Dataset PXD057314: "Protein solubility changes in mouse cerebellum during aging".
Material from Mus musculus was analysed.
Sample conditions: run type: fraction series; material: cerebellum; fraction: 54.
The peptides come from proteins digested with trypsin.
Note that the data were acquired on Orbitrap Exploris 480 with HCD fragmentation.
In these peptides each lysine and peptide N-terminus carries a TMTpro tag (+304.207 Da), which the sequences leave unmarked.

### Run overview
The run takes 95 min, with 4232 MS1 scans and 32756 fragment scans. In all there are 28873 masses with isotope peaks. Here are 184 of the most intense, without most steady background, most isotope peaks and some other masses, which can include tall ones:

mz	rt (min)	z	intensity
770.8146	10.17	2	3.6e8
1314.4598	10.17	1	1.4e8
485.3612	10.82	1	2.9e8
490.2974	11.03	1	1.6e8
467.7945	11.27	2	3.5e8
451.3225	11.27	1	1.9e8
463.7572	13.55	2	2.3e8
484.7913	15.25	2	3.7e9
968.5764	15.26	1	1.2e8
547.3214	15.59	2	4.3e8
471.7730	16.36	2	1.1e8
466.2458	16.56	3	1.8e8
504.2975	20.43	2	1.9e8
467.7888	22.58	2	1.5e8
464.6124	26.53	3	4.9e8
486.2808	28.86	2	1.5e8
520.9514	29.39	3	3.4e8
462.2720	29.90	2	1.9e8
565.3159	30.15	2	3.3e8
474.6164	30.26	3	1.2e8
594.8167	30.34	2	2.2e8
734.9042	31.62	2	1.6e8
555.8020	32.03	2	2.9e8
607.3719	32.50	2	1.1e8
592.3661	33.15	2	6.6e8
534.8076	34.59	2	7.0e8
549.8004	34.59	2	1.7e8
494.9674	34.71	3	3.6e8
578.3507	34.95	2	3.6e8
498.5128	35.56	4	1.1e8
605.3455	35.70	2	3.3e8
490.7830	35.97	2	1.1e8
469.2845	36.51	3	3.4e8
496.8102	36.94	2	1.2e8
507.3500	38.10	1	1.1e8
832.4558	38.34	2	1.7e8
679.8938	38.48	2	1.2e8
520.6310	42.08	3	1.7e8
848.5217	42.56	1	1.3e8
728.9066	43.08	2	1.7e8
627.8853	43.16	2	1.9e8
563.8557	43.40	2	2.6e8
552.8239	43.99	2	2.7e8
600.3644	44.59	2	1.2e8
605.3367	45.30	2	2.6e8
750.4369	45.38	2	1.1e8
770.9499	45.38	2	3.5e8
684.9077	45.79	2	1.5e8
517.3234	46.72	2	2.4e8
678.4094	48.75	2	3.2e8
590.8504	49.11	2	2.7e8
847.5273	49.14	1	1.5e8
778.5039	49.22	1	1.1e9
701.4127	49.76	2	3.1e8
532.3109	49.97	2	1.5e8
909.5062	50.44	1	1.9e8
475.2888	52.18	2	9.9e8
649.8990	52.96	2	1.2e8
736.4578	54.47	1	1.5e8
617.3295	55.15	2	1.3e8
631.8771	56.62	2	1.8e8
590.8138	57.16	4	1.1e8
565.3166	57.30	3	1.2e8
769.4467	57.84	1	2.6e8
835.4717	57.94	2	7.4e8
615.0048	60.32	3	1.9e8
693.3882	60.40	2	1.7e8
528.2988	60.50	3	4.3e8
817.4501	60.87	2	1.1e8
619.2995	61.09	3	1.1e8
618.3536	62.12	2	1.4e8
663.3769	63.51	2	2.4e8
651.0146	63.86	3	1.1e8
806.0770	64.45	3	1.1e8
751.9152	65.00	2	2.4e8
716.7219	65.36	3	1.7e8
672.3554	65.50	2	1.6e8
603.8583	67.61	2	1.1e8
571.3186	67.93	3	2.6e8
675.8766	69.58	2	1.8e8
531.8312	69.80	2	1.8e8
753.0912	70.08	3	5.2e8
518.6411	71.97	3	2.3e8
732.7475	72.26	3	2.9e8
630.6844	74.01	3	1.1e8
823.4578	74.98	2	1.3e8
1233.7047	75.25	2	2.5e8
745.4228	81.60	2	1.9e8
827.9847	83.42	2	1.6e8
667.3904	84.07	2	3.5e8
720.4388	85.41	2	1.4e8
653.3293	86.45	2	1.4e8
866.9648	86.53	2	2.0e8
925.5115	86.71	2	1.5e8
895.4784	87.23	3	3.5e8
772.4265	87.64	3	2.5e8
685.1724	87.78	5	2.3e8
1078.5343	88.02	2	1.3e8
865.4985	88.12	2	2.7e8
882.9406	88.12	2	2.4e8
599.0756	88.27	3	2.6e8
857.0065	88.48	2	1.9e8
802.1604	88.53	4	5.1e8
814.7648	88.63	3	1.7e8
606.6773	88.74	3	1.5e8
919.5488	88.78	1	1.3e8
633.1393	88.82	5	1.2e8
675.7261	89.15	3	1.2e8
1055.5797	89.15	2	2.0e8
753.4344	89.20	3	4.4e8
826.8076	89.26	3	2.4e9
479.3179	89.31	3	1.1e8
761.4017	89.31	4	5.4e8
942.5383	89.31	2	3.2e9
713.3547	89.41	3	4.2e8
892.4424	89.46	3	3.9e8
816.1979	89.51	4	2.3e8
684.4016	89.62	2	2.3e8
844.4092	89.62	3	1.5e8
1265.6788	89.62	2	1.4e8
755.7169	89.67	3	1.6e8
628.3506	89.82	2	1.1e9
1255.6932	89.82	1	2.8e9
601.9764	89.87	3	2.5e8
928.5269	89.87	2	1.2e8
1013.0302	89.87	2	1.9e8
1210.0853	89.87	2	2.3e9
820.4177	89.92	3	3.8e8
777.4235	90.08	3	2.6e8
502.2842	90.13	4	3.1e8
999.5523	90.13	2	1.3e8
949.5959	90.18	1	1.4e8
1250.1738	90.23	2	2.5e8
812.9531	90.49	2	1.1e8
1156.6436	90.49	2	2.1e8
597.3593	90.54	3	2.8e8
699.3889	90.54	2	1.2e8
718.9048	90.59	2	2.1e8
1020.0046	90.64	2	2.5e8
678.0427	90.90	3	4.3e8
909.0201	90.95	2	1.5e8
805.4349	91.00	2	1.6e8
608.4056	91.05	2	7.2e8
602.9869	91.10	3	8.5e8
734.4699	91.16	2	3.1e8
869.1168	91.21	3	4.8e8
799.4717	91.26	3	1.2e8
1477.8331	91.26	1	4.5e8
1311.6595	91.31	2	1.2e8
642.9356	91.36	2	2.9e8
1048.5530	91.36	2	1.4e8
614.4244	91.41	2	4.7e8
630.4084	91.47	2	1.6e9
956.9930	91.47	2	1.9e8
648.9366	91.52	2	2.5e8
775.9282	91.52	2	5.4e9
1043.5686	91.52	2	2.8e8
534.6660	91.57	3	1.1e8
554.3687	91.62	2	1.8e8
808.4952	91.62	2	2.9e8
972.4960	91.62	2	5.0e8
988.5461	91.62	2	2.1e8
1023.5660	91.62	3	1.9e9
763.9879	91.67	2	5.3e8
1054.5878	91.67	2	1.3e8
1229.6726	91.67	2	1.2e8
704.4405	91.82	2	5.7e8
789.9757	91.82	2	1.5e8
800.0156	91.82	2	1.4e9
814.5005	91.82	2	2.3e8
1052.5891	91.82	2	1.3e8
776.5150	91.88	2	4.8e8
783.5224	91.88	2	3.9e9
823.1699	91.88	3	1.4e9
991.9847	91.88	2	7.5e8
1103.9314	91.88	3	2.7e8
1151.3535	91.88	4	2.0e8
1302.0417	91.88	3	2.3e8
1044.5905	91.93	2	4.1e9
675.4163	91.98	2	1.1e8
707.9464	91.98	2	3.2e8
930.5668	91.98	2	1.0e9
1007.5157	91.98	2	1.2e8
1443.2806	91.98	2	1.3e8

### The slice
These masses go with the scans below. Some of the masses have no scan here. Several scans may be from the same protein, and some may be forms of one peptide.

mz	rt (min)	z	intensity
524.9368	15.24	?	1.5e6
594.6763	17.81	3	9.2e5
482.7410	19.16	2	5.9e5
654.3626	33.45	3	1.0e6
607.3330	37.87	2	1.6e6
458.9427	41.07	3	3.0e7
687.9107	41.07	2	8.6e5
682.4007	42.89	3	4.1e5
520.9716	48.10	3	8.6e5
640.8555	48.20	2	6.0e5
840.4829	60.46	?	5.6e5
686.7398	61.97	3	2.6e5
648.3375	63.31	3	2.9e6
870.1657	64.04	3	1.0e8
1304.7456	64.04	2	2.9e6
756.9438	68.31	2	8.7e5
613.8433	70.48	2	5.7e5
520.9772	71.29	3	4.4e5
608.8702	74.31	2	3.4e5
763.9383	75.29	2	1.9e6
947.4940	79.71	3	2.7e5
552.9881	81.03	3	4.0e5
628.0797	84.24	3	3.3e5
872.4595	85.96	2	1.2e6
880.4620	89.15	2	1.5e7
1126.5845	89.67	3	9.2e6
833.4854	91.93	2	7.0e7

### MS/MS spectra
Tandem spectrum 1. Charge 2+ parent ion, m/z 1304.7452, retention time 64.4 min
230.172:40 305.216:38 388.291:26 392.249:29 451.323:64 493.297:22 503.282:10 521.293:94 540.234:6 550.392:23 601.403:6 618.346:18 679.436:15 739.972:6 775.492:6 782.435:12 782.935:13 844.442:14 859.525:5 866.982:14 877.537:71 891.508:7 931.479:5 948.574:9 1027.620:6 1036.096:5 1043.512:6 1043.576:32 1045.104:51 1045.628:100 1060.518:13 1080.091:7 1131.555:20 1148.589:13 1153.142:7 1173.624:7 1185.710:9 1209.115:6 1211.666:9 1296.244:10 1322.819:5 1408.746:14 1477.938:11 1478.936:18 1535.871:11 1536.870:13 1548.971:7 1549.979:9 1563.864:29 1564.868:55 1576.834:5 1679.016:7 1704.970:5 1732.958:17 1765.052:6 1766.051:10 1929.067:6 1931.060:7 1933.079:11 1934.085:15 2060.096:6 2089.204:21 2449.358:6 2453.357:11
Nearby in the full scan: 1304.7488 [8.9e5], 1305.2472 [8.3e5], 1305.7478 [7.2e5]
ID: SEPPESEAKPAPTEVK
P(correct): 0.99
From: Neural cell adhesion molecule 1 (Ncam1, P13595)
Assigned peaks:
* 305.22 = intact tag
* 392.25 = b1
* 451.32 = y1
* 493.30 = a2
* 503.28 = b2-H2O
* 521.29 = b2
* 540.23 = int. PPESE
* 550.39 = y2
* 601.40 = int. AKP
* 618.35 = b3
* 679.44 = y3
* 782.44 = b9++
* 782.94 = b9++ isotope
* 844.44 = b5
* 859.53 = y5-H2O
* 877.54 = y5
* 931.48 = b6
* 948.57 = y6
* 1027.62 = y7-H2O
* 1036.10 = y14-NH3++
* 1045.63 = y7
* 1060.52 = b7
* 1131.56 = b8
* 1477.94 = y8
* 1478.94 = y8 isotope
* 1535.87 = a9
* 1536.87 = a9 isotope
* 1548.97 = y9
* 1549.98 = y9 isotope
* 1563.86 = b9
* 1564.87 = b9 isotope
* 1765.05 = y11
* 1766.05 = y11 isotope

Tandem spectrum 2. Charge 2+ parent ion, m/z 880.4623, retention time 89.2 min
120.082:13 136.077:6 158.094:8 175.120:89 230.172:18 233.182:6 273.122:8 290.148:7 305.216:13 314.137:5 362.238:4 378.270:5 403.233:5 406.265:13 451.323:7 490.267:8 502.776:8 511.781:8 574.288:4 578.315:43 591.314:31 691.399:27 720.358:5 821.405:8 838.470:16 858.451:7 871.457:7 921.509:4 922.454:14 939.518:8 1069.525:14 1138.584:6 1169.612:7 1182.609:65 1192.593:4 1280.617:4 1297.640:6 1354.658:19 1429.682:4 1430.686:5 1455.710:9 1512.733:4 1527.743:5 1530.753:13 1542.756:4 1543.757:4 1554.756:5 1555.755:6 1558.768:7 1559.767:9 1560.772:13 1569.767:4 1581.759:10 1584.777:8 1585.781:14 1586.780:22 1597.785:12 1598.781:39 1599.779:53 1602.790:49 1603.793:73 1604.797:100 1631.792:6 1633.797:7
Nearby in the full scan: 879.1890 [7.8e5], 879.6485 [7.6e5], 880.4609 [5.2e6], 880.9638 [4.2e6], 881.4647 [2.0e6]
ID: TGDIFTTETSIDR
P(correct): 0.99
From: Protocadherin 1 (Pcdh1, Q8CFX3)
Assigned peaks:
* 120.08 = F immonium
* 158.09 = y1-NH3
* 175.12 = y1
* 273.12 = y2-NH3
* 290.15 = y2
* 305.22 = intact tag
* 378.27 = a1
* 403.23 = y3
* 406.27 = b1
* 490.27 = y4
* 574.29 = y5-NH3
* 578.32 = b3
* 591.31 = y5
* 691.40 = b4
* 720.36 = y6
* 821.41 = y7
* 838.47 = b5
* 871.46 = precursor-H2O++
* 921.51 = b6-H2O
* 922.45 = y8
* 939.52 = b6
* 1069.53 = y9
* 1169.61 = b8
* 1182.61 = y10
* 1280.62 = y11-NH3
* 1297.64 = y11
* 1354.66 = y12

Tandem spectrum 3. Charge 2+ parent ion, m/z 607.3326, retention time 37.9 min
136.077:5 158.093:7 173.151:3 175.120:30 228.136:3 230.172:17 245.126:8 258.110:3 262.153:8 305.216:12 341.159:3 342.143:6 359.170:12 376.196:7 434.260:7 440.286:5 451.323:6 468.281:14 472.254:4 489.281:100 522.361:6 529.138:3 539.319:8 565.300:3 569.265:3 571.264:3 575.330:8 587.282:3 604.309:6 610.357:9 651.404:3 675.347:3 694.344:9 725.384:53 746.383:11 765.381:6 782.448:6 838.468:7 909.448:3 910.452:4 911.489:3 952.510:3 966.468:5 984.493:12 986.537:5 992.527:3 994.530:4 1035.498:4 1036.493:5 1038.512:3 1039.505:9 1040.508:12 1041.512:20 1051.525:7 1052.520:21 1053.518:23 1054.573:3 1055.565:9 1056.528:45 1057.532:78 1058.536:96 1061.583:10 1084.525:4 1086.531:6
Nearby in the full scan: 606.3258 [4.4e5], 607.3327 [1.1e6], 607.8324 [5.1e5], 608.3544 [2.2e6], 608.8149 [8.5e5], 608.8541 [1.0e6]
ID: YAADINSR
P(correct): 0.99
From: Serine/threonine-protein kinase SMG1 (Smg1, Q8BKX6)
Assigned peaks:
* 136.08 = Y immonium
* 158.09 = y1-NH3
* 175.12 = y1
* 245.13 = y2-NH3
* 258.11 = int. AAD
* 262.15 = y2
* 305.22 = intact tag
* 359.17 = y3-NH3
* 376.20 = y3
* 440.29 = a1
* 468.28 = b1
* 472.25 = y4-NH3
* 489.28 = y4
* 539.32 = b2
* 587.28 = y5-NH3
* 604.31 = y5
* 610.36 = b3
* 675.35 = y6
* 725.38 = b4
* 746.38 = y7
* 838.47 = b5
* 952.51 = b6

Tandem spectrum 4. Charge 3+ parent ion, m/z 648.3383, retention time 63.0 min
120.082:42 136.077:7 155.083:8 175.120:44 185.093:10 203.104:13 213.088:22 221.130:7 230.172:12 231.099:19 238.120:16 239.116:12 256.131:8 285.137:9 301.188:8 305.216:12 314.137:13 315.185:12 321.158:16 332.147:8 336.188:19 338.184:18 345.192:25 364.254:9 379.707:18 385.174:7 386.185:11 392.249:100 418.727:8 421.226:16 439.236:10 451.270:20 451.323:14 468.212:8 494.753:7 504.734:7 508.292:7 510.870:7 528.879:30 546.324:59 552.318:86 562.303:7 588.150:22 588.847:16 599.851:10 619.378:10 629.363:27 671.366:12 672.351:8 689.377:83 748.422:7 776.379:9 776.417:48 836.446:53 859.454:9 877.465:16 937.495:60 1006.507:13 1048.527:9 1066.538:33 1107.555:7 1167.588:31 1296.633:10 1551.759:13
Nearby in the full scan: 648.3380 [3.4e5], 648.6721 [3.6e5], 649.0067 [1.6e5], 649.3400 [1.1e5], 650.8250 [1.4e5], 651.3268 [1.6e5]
ID: SPGTETETFHTIYR
P(correct): 0.99
From: Transmembrane protein 186 (Tmem186, Q9CR76)
Assigned peaks:
* 120.08 = F immonium
* 136.08 = Y immonium
* 155.08 = int. PG
* 175.12 = y1
* 203.10 = int. TE-CO
* 213.09 = int. TE-H2O
* 231.10 = int. TE
* 238.12 = int. PGT-H2O
* 239.12 = int. HT
* 256.13 = int. PGT
* 285.14 = int. FH
* 305.22 = intact tag
* 314.14 = int. TET-H2O
* 321.16 = y2-NH3
* 332.15 = int. TET
* 336.19 = y5-H2O++
* 338.18 = y2
* 345.19 = y5++
* 364.25 = a1
* 385.17 = int. PGTE
* 386.19 = int. TFH
* 392.25 = b1
* 418.73 = y6++
* 451.27 = y3
* 546.32 = b3
* 552.32 = y4
* 629.36 = b4-H2O
* 671.37 = y5-H2O
* 672.35 = y5-NH3
* 689.38 = y5
* 748.42 = a5
* 776.38 = y13++
* 776.42 = b5
* 836.45 = y6
* 859.45 = b6-H2O
* 877.47 = b6
* 937.50 = y7
* 1006.51 = b7
* 1048.53 = y8-H2O
* 1066.54 = y8
* 1107.56 = b8
* 1167.59 = y9
* 1296.63 = y10
* 1551.76 = y13

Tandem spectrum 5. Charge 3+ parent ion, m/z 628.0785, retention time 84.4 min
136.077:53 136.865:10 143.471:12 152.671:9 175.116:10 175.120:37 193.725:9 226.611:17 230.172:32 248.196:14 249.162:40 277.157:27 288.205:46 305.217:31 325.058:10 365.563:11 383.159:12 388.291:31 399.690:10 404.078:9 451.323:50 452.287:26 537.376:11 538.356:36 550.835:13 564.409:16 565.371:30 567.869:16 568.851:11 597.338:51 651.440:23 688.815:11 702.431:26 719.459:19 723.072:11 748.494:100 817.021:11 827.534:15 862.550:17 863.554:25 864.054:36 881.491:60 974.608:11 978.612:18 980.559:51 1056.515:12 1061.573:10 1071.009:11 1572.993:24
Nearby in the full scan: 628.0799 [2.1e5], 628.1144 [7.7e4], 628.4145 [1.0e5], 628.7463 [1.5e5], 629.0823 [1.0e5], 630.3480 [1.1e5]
ID: FIHKPSLK
P(correct): 0.99
From: Alpha-1,3/1,6-mannosyltransferase ALG2 (Alg2, Q9DBE8)
Assigned peaks:
* 305.22 = intact tag
* 451.32 = y1
* 452.29 = b1
* 537.38 = a2
* 564.41 = y2
* 565.37 = b2
* 567.87 = b4++
* 651.44 = y3
* 702.43 = b3
* 748.49 = y4

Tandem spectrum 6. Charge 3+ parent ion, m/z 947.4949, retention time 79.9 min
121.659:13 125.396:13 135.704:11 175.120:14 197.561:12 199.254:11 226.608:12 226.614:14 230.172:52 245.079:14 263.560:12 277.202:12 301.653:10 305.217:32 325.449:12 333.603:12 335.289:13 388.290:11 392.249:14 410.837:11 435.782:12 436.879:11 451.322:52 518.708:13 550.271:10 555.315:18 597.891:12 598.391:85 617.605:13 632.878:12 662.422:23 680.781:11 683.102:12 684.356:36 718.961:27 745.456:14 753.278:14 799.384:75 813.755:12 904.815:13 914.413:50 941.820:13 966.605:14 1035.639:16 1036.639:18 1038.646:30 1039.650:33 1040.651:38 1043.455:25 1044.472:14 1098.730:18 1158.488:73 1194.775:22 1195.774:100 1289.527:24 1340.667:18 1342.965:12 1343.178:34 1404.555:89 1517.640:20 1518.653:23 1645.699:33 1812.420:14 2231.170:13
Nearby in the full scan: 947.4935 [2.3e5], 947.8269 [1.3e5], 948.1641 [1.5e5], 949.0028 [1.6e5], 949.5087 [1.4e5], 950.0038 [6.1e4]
ID: SYEDDEDMDLQPSKQK
P(correct): 0.99
From: Mini-chromosome maintenance complex-binding protein (Mcmbp, Q8R3C0)
Assigned peaks:
* 245.08 = int. ED
* 305.22 = intact tag
* 392.25 = b1
* 451.32 = y1
* 555.32 = b2
* 598.39 = y5++
* 662.42 = y6++
* 684.36 = b3
* 718.96 = y7++
* 745.46 = int. QPSK
* 799.38 = b4
* 914.41 = b5
* 941.82 = precursor-NH3+++
* 1043.46 = b6
* 1098.73 = y4
* 1158.49 = b7
* 1195.77 = y5
* 1289.53 = b8
* 1404.56 = b9
* 1517.64 = b10
* 1518.65 = b10 isotope
* 1645.70 = b11

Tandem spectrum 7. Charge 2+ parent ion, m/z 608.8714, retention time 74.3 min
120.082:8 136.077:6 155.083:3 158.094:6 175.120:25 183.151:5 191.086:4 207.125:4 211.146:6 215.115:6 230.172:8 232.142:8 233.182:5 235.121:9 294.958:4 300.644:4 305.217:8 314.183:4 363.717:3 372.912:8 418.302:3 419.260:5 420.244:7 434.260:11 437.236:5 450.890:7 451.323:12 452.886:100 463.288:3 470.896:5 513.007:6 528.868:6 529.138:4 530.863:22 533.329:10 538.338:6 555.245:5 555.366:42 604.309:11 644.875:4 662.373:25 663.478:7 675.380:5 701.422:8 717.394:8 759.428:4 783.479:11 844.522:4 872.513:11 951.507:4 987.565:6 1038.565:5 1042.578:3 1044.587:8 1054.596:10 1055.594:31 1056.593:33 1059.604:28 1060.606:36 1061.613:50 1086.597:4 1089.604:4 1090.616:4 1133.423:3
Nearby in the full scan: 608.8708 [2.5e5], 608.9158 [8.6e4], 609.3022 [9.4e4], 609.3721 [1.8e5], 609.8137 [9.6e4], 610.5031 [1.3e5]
ID: EVEPLLGR
P(correct): 0.99
From: DNA-directed RNA polymerase subunit (Polr3a, B2RXC6)
Assigned peaks:
* 158.09 = y1-NH3
* 175.12 = y1
* 215.12 = y2-NH3
* 232.14 = y2
* 305.22 = intact tag
* 434.26 = b1
* 533.33 = b2
* 538.34 = y5-NH3
* 555.37 = y5
* 662.37 = b3
* 759.43 = b4
* 783.48 = y7
* 844.52 = a5
* 872.51 = b5

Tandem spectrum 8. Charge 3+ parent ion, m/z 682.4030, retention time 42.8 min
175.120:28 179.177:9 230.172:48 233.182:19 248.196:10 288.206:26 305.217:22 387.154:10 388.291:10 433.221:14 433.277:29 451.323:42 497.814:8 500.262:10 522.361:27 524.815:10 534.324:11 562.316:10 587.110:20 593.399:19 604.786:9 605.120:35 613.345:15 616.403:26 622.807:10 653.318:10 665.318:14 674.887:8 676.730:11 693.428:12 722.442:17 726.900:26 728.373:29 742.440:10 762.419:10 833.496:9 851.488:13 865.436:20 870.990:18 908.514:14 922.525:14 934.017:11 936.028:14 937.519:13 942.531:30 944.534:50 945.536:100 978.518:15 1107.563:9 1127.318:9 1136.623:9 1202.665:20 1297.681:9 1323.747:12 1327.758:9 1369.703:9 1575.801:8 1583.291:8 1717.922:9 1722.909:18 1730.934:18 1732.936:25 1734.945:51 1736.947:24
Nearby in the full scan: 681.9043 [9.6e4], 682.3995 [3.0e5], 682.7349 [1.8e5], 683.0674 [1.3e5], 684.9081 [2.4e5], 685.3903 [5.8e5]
ID: QEKEAEEAAK
P(correct): 0.99
From: Macoilin (Maco1, Q7TQE6)
Assigned peaks:
* 305.22 = intact tag
* 433.28 = b1
* 451.32 = y1
* 497.81 = b3++
* 522.36 = y2
* 534.32 = a2
* 562.32 = b2
* 593.40 = y3
* 676.73 = precursor-NH3+++
* 722.44 = y4
* 726.90 = b7++
* 742.44 = y8++
* 762.42 = b8++
* 851.49 = y5
* 922.53 = y6
* 1323.75 = b6

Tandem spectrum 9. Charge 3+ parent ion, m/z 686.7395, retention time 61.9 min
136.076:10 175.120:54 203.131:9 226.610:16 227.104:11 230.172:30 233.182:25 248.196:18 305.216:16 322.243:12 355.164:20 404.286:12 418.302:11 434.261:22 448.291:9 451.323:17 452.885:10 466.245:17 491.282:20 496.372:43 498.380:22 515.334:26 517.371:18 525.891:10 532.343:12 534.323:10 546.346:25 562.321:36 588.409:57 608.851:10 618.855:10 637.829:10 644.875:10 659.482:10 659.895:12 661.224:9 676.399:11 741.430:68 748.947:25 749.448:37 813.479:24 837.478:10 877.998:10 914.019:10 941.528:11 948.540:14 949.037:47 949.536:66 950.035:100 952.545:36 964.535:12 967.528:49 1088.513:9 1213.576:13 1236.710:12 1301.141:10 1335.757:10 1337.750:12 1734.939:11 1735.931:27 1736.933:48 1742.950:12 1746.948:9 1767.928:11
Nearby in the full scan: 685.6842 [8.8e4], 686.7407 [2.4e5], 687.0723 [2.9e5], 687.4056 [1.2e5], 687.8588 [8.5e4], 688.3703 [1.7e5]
ID: EGAPKPEPEQVIR
P(correct): 0.99
From: Probable E3 ubiquitin-protein ligase DTX2 (Dtx2, Q8R3P2)
Assigned peaks:
* 175.12 = y1
* 305.22 = intact tag
* 355.16 = int. PEQ
* 434.26 = b1
* 491.28 = b2
* 515.33 = y4
* 534.32 = a3
* 546.35 = b5++
* 562.32 = b3
* 741.43 = y6
* 748.95 = y10++
* 749.45 = y10++ isotope
* 967.53 = y8

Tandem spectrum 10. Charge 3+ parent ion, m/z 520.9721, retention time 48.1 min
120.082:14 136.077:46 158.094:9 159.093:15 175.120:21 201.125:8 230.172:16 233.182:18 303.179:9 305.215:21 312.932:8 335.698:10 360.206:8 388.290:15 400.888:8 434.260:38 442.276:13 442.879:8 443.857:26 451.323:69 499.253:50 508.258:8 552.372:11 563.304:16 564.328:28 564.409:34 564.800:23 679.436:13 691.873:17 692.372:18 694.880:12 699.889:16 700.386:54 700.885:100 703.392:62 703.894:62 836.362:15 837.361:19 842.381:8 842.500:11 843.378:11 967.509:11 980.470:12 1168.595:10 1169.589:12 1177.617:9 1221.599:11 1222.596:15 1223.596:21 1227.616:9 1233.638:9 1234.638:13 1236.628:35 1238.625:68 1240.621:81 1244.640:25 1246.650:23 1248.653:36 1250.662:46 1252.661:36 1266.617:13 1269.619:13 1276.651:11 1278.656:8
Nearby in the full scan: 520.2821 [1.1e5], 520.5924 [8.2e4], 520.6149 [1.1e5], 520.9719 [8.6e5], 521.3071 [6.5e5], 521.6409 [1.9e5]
ID: EERYDLK
P(correct): 0.99
From: ATP-dependent RNA helicase DHX30 (Dhx30, Q99PU8)
Assigned peaks:
* 136.08 = Y immonium
* 305.22 = intact tag
* 360.21 = b3++
* 434.26 = b1
* 451.32 = y1
* 499.25 = b5++
* 563.30 = b2
* 564.33 = y6++
* 564.41 = y2
* 679.44 = y3
* 842.50 = y4
* 980.47 = b5-NH3

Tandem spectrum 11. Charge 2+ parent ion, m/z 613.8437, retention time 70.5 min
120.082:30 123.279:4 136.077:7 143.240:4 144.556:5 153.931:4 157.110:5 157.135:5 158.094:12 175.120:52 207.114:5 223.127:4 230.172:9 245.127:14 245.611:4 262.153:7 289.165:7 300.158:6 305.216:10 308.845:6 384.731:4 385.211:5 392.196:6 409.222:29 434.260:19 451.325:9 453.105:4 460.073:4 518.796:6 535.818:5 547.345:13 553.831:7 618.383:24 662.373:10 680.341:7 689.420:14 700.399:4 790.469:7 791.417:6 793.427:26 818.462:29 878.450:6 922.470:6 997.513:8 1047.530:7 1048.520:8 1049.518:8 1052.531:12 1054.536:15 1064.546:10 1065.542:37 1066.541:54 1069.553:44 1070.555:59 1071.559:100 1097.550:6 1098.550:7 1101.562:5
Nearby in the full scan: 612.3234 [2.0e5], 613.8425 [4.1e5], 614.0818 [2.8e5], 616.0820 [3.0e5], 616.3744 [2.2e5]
ID: ELAAEFSR
P(correct): 0.99
From: Receptor tyrosine-protein kinase erbB-4 (Erbb4, Q61527)
Assigned peaks:
* 120.08 = F immonium
* 157.11 = y1-H2O
* 158.09 = y1-NH3
* 175.12 = y1
* 245.13 = y2-NH3
* 262.15 = y2
* 305.22 = intact tag
* 385.21 = int. LAAE
* 392.20 = y3-NH3
* 409.22 = y3
* 434.26 = b1
* 547.35 = b2
* 618.38 = b3
* 680.34 = y6
* 689.42 = b4
* 790.47 = a5
* 793.43 = y7
* 818.46 = b5

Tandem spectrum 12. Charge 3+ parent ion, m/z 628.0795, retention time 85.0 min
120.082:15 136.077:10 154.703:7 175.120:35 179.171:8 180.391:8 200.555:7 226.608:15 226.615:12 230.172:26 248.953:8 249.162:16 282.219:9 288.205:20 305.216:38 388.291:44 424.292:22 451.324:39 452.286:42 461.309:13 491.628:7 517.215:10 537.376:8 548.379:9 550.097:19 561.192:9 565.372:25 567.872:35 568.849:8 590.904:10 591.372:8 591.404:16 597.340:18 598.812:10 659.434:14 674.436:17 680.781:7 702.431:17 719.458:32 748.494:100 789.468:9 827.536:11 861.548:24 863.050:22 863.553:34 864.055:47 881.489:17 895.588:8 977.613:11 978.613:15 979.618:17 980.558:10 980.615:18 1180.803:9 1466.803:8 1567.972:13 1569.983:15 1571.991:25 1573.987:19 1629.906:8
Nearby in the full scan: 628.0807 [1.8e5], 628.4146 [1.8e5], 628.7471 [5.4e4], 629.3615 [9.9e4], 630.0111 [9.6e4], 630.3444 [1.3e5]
Same precursor as scan 5. The peaks in common include scan 5's b1, b2, b3, b4++, y1 and y4.
ID: FIHKPSLK
P(correct): 0.99
From: Alpha-1,3/1,6-mannosyltransferase ALG2 (Alg2, Q9DBE8)
Assigned peaks:
* 120.08 = F immonium
* 305.22 = intact tag
* 424.29 = a1
* 451.32 = y1
* 452.29 = b1
* 537.38 = a2
* 565.37 = b2
* 567.87 = b4++
* 590.90 = y5++
* 659.43 = y6++
* 674.44 = a3
* 702.43 = b3
* 748.49 = y4
* 1180.80 = y5

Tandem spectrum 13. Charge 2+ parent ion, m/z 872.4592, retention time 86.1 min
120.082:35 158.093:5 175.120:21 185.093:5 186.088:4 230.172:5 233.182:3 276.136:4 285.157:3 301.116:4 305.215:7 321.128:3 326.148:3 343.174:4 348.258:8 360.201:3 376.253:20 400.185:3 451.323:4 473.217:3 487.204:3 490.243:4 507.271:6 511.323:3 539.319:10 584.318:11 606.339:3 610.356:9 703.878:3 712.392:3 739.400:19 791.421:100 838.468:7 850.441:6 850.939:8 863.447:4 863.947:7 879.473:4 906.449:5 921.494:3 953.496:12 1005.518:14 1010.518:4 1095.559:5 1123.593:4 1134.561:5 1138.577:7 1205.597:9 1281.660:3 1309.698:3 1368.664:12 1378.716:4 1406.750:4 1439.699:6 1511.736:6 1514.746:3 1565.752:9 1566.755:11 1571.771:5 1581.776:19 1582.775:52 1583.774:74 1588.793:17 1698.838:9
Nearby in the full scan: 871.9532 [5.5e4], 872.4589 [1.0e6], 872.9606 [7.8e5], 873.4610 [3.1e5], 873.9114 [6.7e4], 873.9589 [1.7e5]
ID: AYAEVDGQVFQGR
P(correct): 0.99
From: Probable RNA-binding protein 19 (Rbm19, Q8R3C6)
Assigned peaks:
* 120.08 = F immonium
* 158.09 = y1-NH3
* 175.12 = y1
* 186.09 = int. GQ
* 276.14 = int. FQ
* 285.16 = int. GQV
* 301.12 = int. DGQ
* 305.22 = intact tag
* 343.17 = y3-NH3
* 348.26 = a1
* 360.20 = y3
* 376.25 = b1
* 400.19 = int. VDGQ
* 490.24 = y4-NH3
* 507.27 = y4
* 511.32 = a2
* 539.32 = b2
* 606.34 = y5
* 610.36 = b3
* 739.40 = b4
* 791.42 = y7
* 838.47 = b5
* 863.45 = precursor-H2O++
* 863.95 = precursor-NH3++
* 906.45 = y8
* 953.50 = b6
* 1005.52 = y9
* 1010.52 = b7
* 1134.56 = y10
* 1138.58 = b8
* 1205.60 = y11
* 1368.66 = y12

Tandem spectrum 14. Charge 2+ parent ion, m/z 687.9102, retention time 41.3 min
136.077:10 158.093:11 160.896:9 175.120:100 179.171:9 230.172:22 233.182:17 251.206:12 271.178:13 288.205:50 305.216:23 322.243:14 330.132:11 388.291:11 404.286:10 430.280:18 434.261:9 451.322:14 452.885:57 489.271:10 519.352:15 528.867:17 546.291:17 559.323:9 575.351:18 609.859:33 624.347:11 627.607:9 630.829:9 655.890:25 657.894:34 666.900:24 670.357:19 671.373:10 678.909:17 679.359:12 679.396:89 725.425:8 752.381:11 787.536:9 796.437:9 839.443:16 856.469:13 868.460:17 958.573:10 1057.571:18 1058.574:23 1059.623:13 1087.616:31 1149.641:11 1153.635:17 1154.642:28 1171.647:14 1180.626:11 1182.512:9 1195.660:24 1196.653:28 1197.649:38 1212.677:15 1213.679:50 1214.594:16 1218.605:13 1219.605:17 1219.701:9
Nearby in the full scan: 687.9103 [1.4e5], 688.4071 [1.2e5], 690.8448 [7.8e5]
ID: TIPGREELR
P(correct): 0.95
From: Disks large-associated protein 3 (Dlgap3, Q6PFD5)
Assigned peaks:
* 158.09 = y1-NH3
* 175.12 = y1
* 271.18 = y2-NH3
* 288.21 = y2
* 305.22 = intact tag
* 519.35 = b2
* 546.29 = y4
* 678.91 = precursor-H2O++
* 679.40 = precursor-NH3++
* 839.44 = y7-NH3
* 856.47 = y7
* 958.57 = b6
* 1059.62 = a7
* 1087.62 = b7

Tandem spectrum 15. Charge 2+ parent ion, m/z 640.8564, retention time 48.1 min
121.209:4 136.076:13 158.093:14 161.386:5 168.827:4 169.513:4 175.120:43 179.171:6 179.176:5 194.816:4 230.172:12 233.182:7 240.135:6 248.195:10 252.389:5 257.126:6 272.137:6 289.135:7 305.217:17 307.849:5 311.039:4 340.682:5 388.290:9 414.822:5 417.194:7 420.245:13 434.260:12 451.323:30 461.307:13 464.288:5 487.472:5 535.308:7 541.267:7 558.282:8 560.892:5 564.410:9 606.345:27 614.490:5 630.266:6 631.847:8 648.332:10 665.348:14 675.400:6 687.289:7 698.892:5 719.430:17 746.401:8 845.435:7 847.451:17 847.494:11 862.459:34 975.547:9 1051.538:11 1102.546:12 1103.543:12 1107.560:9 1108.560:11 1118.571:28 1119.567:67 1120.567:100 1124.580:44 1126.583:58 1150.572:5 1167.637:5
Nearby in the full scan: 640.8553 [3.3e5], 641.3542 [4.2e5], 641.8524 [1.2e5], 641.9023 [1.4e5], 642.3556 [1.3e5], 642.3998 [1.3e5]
ID: ETALQQMR
P(correct): 0.99
From: Centrosomal protein of 85 kDa (Cep85, Q8BMK0)
Assigned peaks:
* 158.09 = y1-NH3
* 175.12 = y1
* 289.14 = y2-NH3
* 305.22 = intact tag
* 417.19 = y3-NH3
* 434.26 = b1
* 535.31 = b2
* 606.35 = b3
* 631.85 = precursor-H2O++
* 719.43 = b4
* 746.40 = y6
* 847.45 = y7
* 847.49 = b5
* 975.55 = b6

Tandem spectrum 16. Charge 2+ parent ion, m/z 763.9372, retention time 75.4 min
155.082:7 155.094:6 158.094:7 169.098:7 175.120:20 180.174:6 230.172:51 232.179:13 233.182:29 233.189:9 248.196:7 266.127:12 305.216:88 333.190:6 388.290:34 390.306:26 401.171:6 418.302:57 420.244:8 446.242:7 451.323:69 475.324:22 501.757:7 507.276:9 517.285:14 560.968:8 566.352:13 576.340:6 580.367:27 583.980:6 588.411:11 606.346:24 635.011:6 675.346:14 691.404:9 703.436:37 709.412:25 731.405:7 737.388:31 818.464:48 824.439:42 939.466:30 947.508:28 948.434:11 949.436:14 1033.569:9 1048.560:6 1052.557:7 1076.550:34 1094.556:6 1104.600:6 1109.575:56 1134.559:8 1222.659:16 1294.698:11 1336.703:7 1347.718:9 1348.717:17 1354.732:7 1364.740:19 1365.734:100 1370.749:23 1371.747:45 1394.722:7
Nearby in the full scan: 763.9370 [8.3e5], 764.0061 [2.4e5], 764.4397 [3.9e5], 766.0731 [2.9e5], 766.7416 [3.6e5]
ID: IGLDDEEK
P(correct): 0.99
From: Unconventional myosin-VI (Myo6, Q64331)
Assigned peaks:
* 305.22 = intact tag
* 390.31 = a1
* 401.17 = int. GLDD
* 418.30 = b1
* 451.32 = y1
* 475.32 = b2
* 580.37 = y2
* 588.41 = b3
* 691.40 = y3-H2O
* 703.44 = b4
* 709.41 = y3
* 818.46 = b5
* 824.44 = y4
* 939.47 = y5
* 947.51 = b6
* 1048.56 = a7
* 1052.56 = y6
* 1076.55 = b7
* 1109.58 = y7

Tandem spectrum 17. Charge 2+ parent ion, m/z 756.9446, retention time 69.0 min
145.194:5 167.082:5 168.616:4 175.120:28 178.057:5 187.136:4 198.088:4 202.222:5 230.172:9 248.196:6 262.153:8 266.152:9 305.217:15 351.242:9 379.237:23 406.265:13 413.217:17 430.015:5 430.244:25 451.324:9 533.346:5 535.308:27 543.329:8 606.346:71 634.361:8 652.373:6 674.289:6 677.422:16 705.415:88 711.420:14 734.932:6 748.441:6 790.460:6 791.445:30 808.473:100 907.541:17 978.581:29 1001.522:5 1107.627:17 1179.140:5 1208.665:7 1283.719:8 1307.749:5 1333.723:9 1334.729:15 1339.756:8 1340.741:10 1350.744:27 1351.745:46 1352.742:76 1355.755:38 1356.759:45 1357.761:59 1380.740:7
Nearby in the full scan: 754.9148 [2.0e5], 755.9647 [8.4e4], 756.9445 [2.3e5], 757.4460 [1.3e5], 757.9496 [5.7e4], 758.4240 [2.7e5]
ID: TEAVPPALPASR
P(correct): 0.99
From: Pannexin-2 (Panx2, Q6IMP4)
Assigned peaks:
* 175.12 = y1
* 262.15 = y2
* 266.15 = int. PPA
* 305.22 = intact tag
* 379.24 = int. PPAL
* 406.27 = b1
* 413.22 = y4-NH3
* 430.24 = y4
* 535.31 = b2
* 543.33 = y5
* 606.35 = b3
* 677.42 = a4
* 705.42 = b4
* 711.42 = y7
* 790.46 = y8-H2O
* 791.45 = y8-NH3
* 808.47 = y8
* 907.54 = y9
* 978.58 = y10
* 1107.63 = y11

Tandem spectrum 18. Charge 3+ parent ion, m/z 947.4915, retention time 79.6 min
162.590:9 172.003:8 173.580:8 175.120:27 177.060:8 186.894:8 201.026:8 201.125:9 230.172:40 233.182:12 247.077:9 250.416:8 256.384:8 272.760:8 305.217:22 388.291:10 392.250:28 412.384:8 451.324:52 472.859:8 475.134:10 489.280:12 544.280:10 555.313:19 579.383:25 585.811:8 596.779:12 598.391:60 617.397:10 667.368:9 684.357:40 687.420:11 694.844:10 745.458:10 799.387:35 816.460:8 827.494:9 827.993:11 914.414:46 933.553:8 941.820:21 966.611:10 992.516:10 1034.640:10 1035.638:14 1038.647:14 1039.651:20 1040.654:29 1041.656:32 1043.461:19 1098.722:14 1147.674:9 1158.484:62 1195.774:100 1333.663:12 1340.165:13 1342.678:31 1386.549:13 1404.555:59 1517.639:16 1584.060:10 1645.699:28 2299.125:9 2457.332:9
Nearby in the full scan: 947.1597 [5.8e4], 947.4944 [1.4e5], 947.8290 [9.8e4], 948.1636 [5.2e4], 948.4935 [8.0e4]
The same precursor as scan 6 and at about the same time. Recurring here: that scan's b7, b9, b10, b11, y1, y4, y5 and y5++.
ID: SYEDDEDMDLQPSKQK
P(correct): 0.99
From: Mini-chromosome maintenance complex-binding protein (Mcmbp, Q8R3C0)
Assigned peaks:
* 247.08 = int. DM
* 305.22 = intact tag
* 392.25 = b1
* 451.32 = y1
* 475.13 = int. DDED
* 555.31 = b2
* 579.38 = y2
* 598.39 = y5++
* 617.40 = int. PSK
* 684.36 = b3
* 745.46 = int. QPSK
* 799.39 = b4
* 914.41 = b5
* 941.82 = precursor-NH3+++
* 1043.46 = b6
* 1098.72 = y4
* 1158.48 = b7
* 1195.77 = y5
* 1386.55 = b9-H2O
* 1404.56 = b9
* 1517.64 = b10
* 1645.70 = b11

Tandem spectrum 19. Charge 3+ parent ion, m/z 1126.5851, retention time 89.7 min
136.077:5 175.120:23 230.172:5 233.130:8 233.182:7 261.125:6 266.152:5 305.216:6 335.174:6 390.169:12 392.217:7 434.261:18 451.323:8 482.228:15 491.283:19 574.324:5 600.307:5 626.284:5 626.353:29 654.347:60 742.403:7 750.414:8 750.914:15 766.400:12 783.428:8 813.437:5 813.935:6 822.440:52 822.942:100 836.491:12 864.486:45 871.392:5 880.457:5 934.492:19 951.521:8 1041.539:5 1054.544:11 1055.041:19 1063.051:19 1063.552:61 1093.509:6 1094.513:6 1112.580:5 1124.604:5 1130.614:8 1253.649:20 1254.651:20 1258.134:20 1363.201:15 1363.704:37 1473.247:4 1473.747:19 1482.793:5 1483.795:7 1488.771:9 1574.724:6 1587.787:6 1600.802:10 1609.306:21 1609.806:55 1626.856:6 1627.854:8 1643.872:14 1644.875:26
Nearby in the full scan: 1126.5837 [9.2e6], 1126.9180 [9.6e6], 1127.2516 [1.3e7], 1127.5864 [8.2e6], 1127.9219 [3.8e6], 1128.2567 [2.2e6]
ID: EGYPLPYEPPATDGSPGPTPVPAPGPGSGRR
P(correct): 0.90
From: Disks large-associated protein 3 (Dlgap3, Q6PFD5)
Assigned peaks:
* 136.08 = Y immonium
* 175.12 = y1
* 233.13 = int. YP-CO
* 261.13 = int. YP
* 266.15 = int. PPA
* 305.22 = intact tag
* 335.17 = y7-NH3++
* 390.17 = int. PYE
* 392.22 = y8++
* 434.26 = b1
* 482.23 = int. PPATD
* 491.28 = b2
* 574.32 = y12++
* 600.31 = int. PLPYE
* 626.35 = a3
* 654.35 = b3
* 750.41 = y16++
* 766.40 = y8-NH3
* 783.43 = y8
* 813.44 = y18-H2O++
* 813.94 = y18-NH3++
* 822.44 = y18++
* 822.94 = y18++ isotope
* 836.49 = a5
* 864.49 = b5
* 934.49 = y10-NH3
* 951.52 = y10
* 1054.54 = y23-NH3++
* 1055.04 = y23-NH3++ isotope
* 1063.05 = y23++
* 1124.60 = b7
* 1130.61 = y12-NH3
* 1253.65 = b8
* 1254.65 = b8 isotope
* 1482.79 = y16-NH3
* 1483.80 = y16-NH3 isotope
* 1626.86 = y18-NH3
* 1627.85 = y18-NH3 isotope
* 1643.87 = y18
* 1644.88 = y18 isotope

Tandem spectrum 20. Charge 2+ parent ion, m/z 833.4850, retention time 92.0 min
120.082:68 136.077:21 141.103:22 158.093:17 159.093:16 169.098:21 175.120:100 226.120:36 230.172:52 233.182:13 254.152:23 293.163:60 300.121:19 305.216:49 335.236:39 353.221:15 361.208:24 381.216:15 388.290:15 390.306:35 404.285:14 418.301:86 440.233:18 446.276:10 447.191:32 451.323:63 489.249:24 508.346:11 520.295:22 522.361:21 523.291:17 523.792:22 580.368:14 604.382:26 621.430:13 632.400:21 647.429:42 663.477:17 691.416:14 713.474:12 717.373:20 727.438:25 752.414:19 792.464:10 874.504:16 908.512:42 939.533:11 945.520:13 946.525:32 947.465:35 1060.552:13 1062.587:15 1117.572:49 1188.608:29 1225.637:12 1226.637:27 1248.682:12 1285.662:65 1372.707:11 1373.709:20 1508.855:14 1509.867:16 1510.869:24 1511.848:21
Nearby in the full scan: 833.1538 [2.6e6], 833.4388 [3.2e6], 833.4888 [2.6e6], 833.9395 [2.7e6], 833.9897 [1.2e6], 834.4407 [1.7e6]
ID: LWSTFFEK
P(correct): 0.99
From: aldose reductase (Akr1b10, Q8BIV6)
Assigned peaks:
* 120.08 = F immonium
* 159.09 = W immonium
* 305.22 = intact tag
* 390.31 = a1
* 418.30 = b1
* 451.32 = y1
* 580.37 = y2
* 604.38 = b2
* 691.42 = b3
* 727.44 = y3
* 792.46 = b4
* 874.50 = y4
* 939.53 = b5
* 1062.59 = y6

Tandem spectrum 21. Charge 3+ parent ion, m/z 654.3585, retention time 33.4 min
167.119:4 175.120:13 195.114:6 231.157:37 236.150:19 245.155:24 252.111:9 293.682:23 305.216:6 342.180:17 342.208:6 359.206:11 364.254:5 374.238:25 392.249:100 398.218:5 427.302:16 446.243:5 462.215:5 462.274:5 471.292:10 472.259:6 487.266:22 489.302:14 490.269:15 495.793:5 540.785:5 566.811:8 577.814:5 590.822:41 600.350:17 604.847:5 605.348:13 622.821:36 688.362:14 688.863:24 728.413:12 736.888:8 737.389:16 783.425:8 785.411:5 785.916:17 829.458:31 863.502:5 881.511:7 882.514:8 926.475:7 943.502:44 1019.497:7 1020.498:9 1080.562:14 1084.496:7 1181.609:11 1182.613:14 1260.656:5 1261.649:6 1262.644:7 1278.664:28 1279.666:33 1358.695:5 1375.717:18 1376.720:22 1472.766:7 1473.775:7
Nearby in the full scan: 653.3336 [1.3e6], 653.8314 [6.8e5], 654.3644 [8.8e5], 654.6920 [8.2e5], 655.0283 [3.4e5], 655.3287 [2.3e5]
ID: SPPPPTHNTQLGAPSR
P(correct): 0.99
From: Myocyte-specific enhancer factor 2D (Mef2d, Q63943)
Assigned peaks:
* 167.12 = int. PP-CO
* 175.12 = y1
* 195.11 = int. PP
* 252.11 = int. HN
* 305.22 = intact tag
* 342.18 = y3-NH3
* 359.21 = y3
* 364.25 = a1
* 392.25 = b1
* 471.29 = b2-H2O
* 472.26 = y9++
* 487.27 = y5
* 489.30 = b2
* 490.27 = int. PPPPT
* 540.79 = y10++
* 566.81 = b8++
* 600.35 = y6
* 688.36 = y13++
* 728.41 = y7
* 736.89 = y14++
* 785.41 = y15++
* 829.46 = y8
* 863.50 = b6-H2O
* 881.51 = b6
* 882.51 = b6 isotope
* 926.48 = y9-NH3
* 943.50 = y9
* 1080.56 = y10
* 1181.61 = y11
* 1182.61 = y11 isotope
* 1260.66 = y12-H2O
* 1261.65 = y12-H2O isotope
* 1262.64 = y12-H2O 2nd isotope
* 1278.66 = y12
* 1279.67 = y12 isotope
* 1358.70 = y13-NH3
* 1375.72 = y13
* 1376.72 = y13 isotope
* 1472.77 = y14
* 1473.78 = y14 isotope

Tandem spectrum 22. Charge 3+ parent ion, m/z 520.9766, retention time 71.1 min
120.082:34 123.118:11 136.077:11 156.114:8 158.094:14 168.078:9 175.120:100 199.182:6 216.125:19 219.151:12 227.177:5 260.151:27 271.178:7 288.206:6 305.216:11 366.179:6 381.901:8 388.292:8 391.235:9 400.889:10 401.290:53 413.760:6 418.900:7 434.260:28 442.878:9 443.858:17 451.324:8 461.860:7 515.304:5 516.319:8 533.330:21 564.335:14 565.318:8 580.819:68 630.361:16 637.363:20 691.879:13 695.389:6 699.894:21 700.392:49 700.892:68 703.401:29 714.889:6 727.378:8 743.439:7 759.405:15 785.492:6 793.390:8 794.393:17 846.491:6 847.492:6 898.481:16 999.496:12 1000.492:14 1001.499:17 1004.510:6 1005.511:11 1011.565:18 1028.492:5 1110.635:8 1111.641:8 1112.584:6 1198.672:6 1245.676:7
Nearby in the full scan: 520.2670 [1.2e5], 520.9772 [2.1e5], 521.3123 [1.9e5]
ID: EVLRENDLLR
P(correct): 0.99
From: ELKS/Rab6-interacting/CAST family member 1 (Erc1, Q99MI1)
Assigned peaks:
* 158.09 = y1-NH3
* 175.12 = y1
* 199.18 = int. LL-CO
* 227.18 = int. LL
* 271.18 = y2-NH3
* 288.21 = y2
* 305.22 = intact tag
* 401.29 = y3
* 434.26 = b1
* 515.30 = precursor-NH3+++
* 516.32 = y4
* 533.33 = b2
* 564.34 = y9++
* 580.82 = b7++
* 630.36 = y5
* 637.36 = b8++
* 759.41 = y6
* 785.49 = b4-NH3
* 898.48 = y7-NH3
* 1011.57 = y8-NH3
* 1110.64 = y9-NH3
* 1111.64 = y9-NH3 isotope

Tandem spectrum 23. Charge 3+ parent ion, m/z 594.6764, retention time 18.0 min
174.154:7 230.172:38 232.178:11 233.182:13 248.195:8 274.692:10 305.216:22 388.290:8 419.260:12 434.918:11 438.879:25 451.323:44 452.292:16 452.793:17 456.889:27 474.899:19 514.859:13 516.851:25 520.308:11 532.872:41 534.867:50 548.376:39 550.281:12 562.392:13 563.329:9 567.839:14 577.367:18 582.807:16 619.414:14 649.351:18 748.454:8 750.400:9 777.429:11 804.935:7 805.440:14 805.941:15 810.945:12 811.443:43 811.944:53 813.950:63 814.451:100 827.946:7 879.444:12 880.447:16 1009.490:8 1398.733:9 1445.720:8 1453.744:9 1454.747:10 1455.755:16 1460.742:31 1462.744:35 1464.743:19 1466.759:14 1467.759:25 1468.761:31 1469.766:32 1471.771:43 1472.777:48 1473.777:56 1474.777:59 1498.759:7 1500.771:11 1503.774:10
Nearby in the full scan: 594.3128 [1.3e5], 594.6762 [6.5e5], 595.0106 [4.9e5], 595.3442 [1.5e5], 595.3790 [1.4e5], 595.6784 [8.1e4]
ID: NTETEQRAPK
P(correct): 0.90
From: Unconventional myosin-VI (Myo6, Q64331)
Assigned peaks:
* 274.69 = y2++
* 305.22 = intact tag
* 419.26 = b1
* 451.32 = y1
* 452.29 = y5++
* 452.79 = y5++ isotope
* 520.31 = b2
* 548.38 = y2
* 619.41 = y3
* 649.35 = b3
* 750.40 = b4
* 879.44 = b5

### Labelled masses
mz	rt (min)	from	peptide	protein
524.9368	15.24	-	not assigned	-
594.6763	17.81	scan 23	NTETEQRAPK	Myo6
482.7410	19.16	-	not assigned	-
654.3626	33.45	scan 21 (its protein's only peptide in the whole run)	SPPPPTHNTQLGAPSR	Mef2d (rests on one peptide)
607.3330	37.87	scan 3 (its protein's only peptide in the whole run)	YAADINSR	Smg1 (rests on one peptide)
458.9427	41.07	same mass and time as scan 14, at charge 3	TIPGREELR	Dlgap3
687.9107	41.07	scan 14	TIPGREELR	Dlgap3
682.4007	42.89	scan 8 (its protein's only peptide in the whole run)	QEKEAEEAAK	Maco1 (rests on one peptide)
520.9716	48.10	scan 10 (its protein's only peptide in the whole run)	EERYDLK	Dhx30 (rests on one peptide)
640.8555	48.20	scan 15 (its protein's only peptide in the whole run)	ETALQQMR	Cep85 (rests on one peptide)
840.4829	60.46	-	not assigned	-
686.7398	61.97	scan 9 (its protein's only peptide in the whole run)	EGAPKPEPEQVIR	Dtx2 (rests on one peptide)
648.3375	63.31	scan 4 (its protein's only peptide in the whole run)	SPGTETETFHTIYR	Tmem186 (rests on one peptide)
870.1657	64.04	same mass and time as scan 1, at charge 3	SEPPESEAKPAPTEVK	Ncam1
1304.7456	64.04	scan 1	SEPPESEAKPAPTEVK	Ncam1
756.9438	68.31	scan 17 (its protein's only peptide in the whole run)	TEAVPPALPASR	Panx2 (rests on one peptide)
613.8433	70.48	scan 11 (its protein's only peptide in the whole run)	ELAAEFSR	Erbb4 (rests on one peptide)
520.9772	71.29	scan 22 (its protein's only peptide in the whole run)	EVLRENDLLR	Erc1 (rests on one peptide)
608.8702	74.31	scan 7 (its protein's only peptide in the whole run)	EVEPLLGR	Polr3a (rests on one peptide)
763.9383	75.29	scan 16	IGLDDEEK	Myo6
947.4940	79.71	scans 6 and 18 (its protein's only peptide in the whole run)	SYEDDEDMDLQPSKQK	Mcmbp (rests on one peptide)
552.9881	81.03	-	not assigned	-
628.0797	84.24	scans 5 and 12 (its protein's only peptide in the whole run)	FIHKPSLK	Alg2 (rests on one peptide)
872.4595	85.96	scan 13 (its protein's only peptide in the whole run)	AYAEVDGQVFQGR	Rbm19 (rests on one peptide)
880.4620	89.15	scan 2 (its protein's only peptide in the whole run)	TGDIFTTETSIDR	Pcdh1 (rests on one peptide)
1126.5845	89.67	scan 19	EGYPLPYEPPATDGSPGPTPVPAPGPGSGRR	Dlgap3
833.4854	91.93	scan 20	LWSTFFEK	Akr1b10

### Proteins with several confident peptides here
- Scans 14 and 19: 2 peptides of Disks large-associated protein 3 (Dlgap3, Q6PFD5). These scans cover residues 613-621 and 739-769 of its 977 residues.
- Scans 16 and 23: 2 peptides of Unconventional myosin-VI (Myo6, Q64331). These scans cover residues 327-334 and 1100-1109 of its 1262 residues.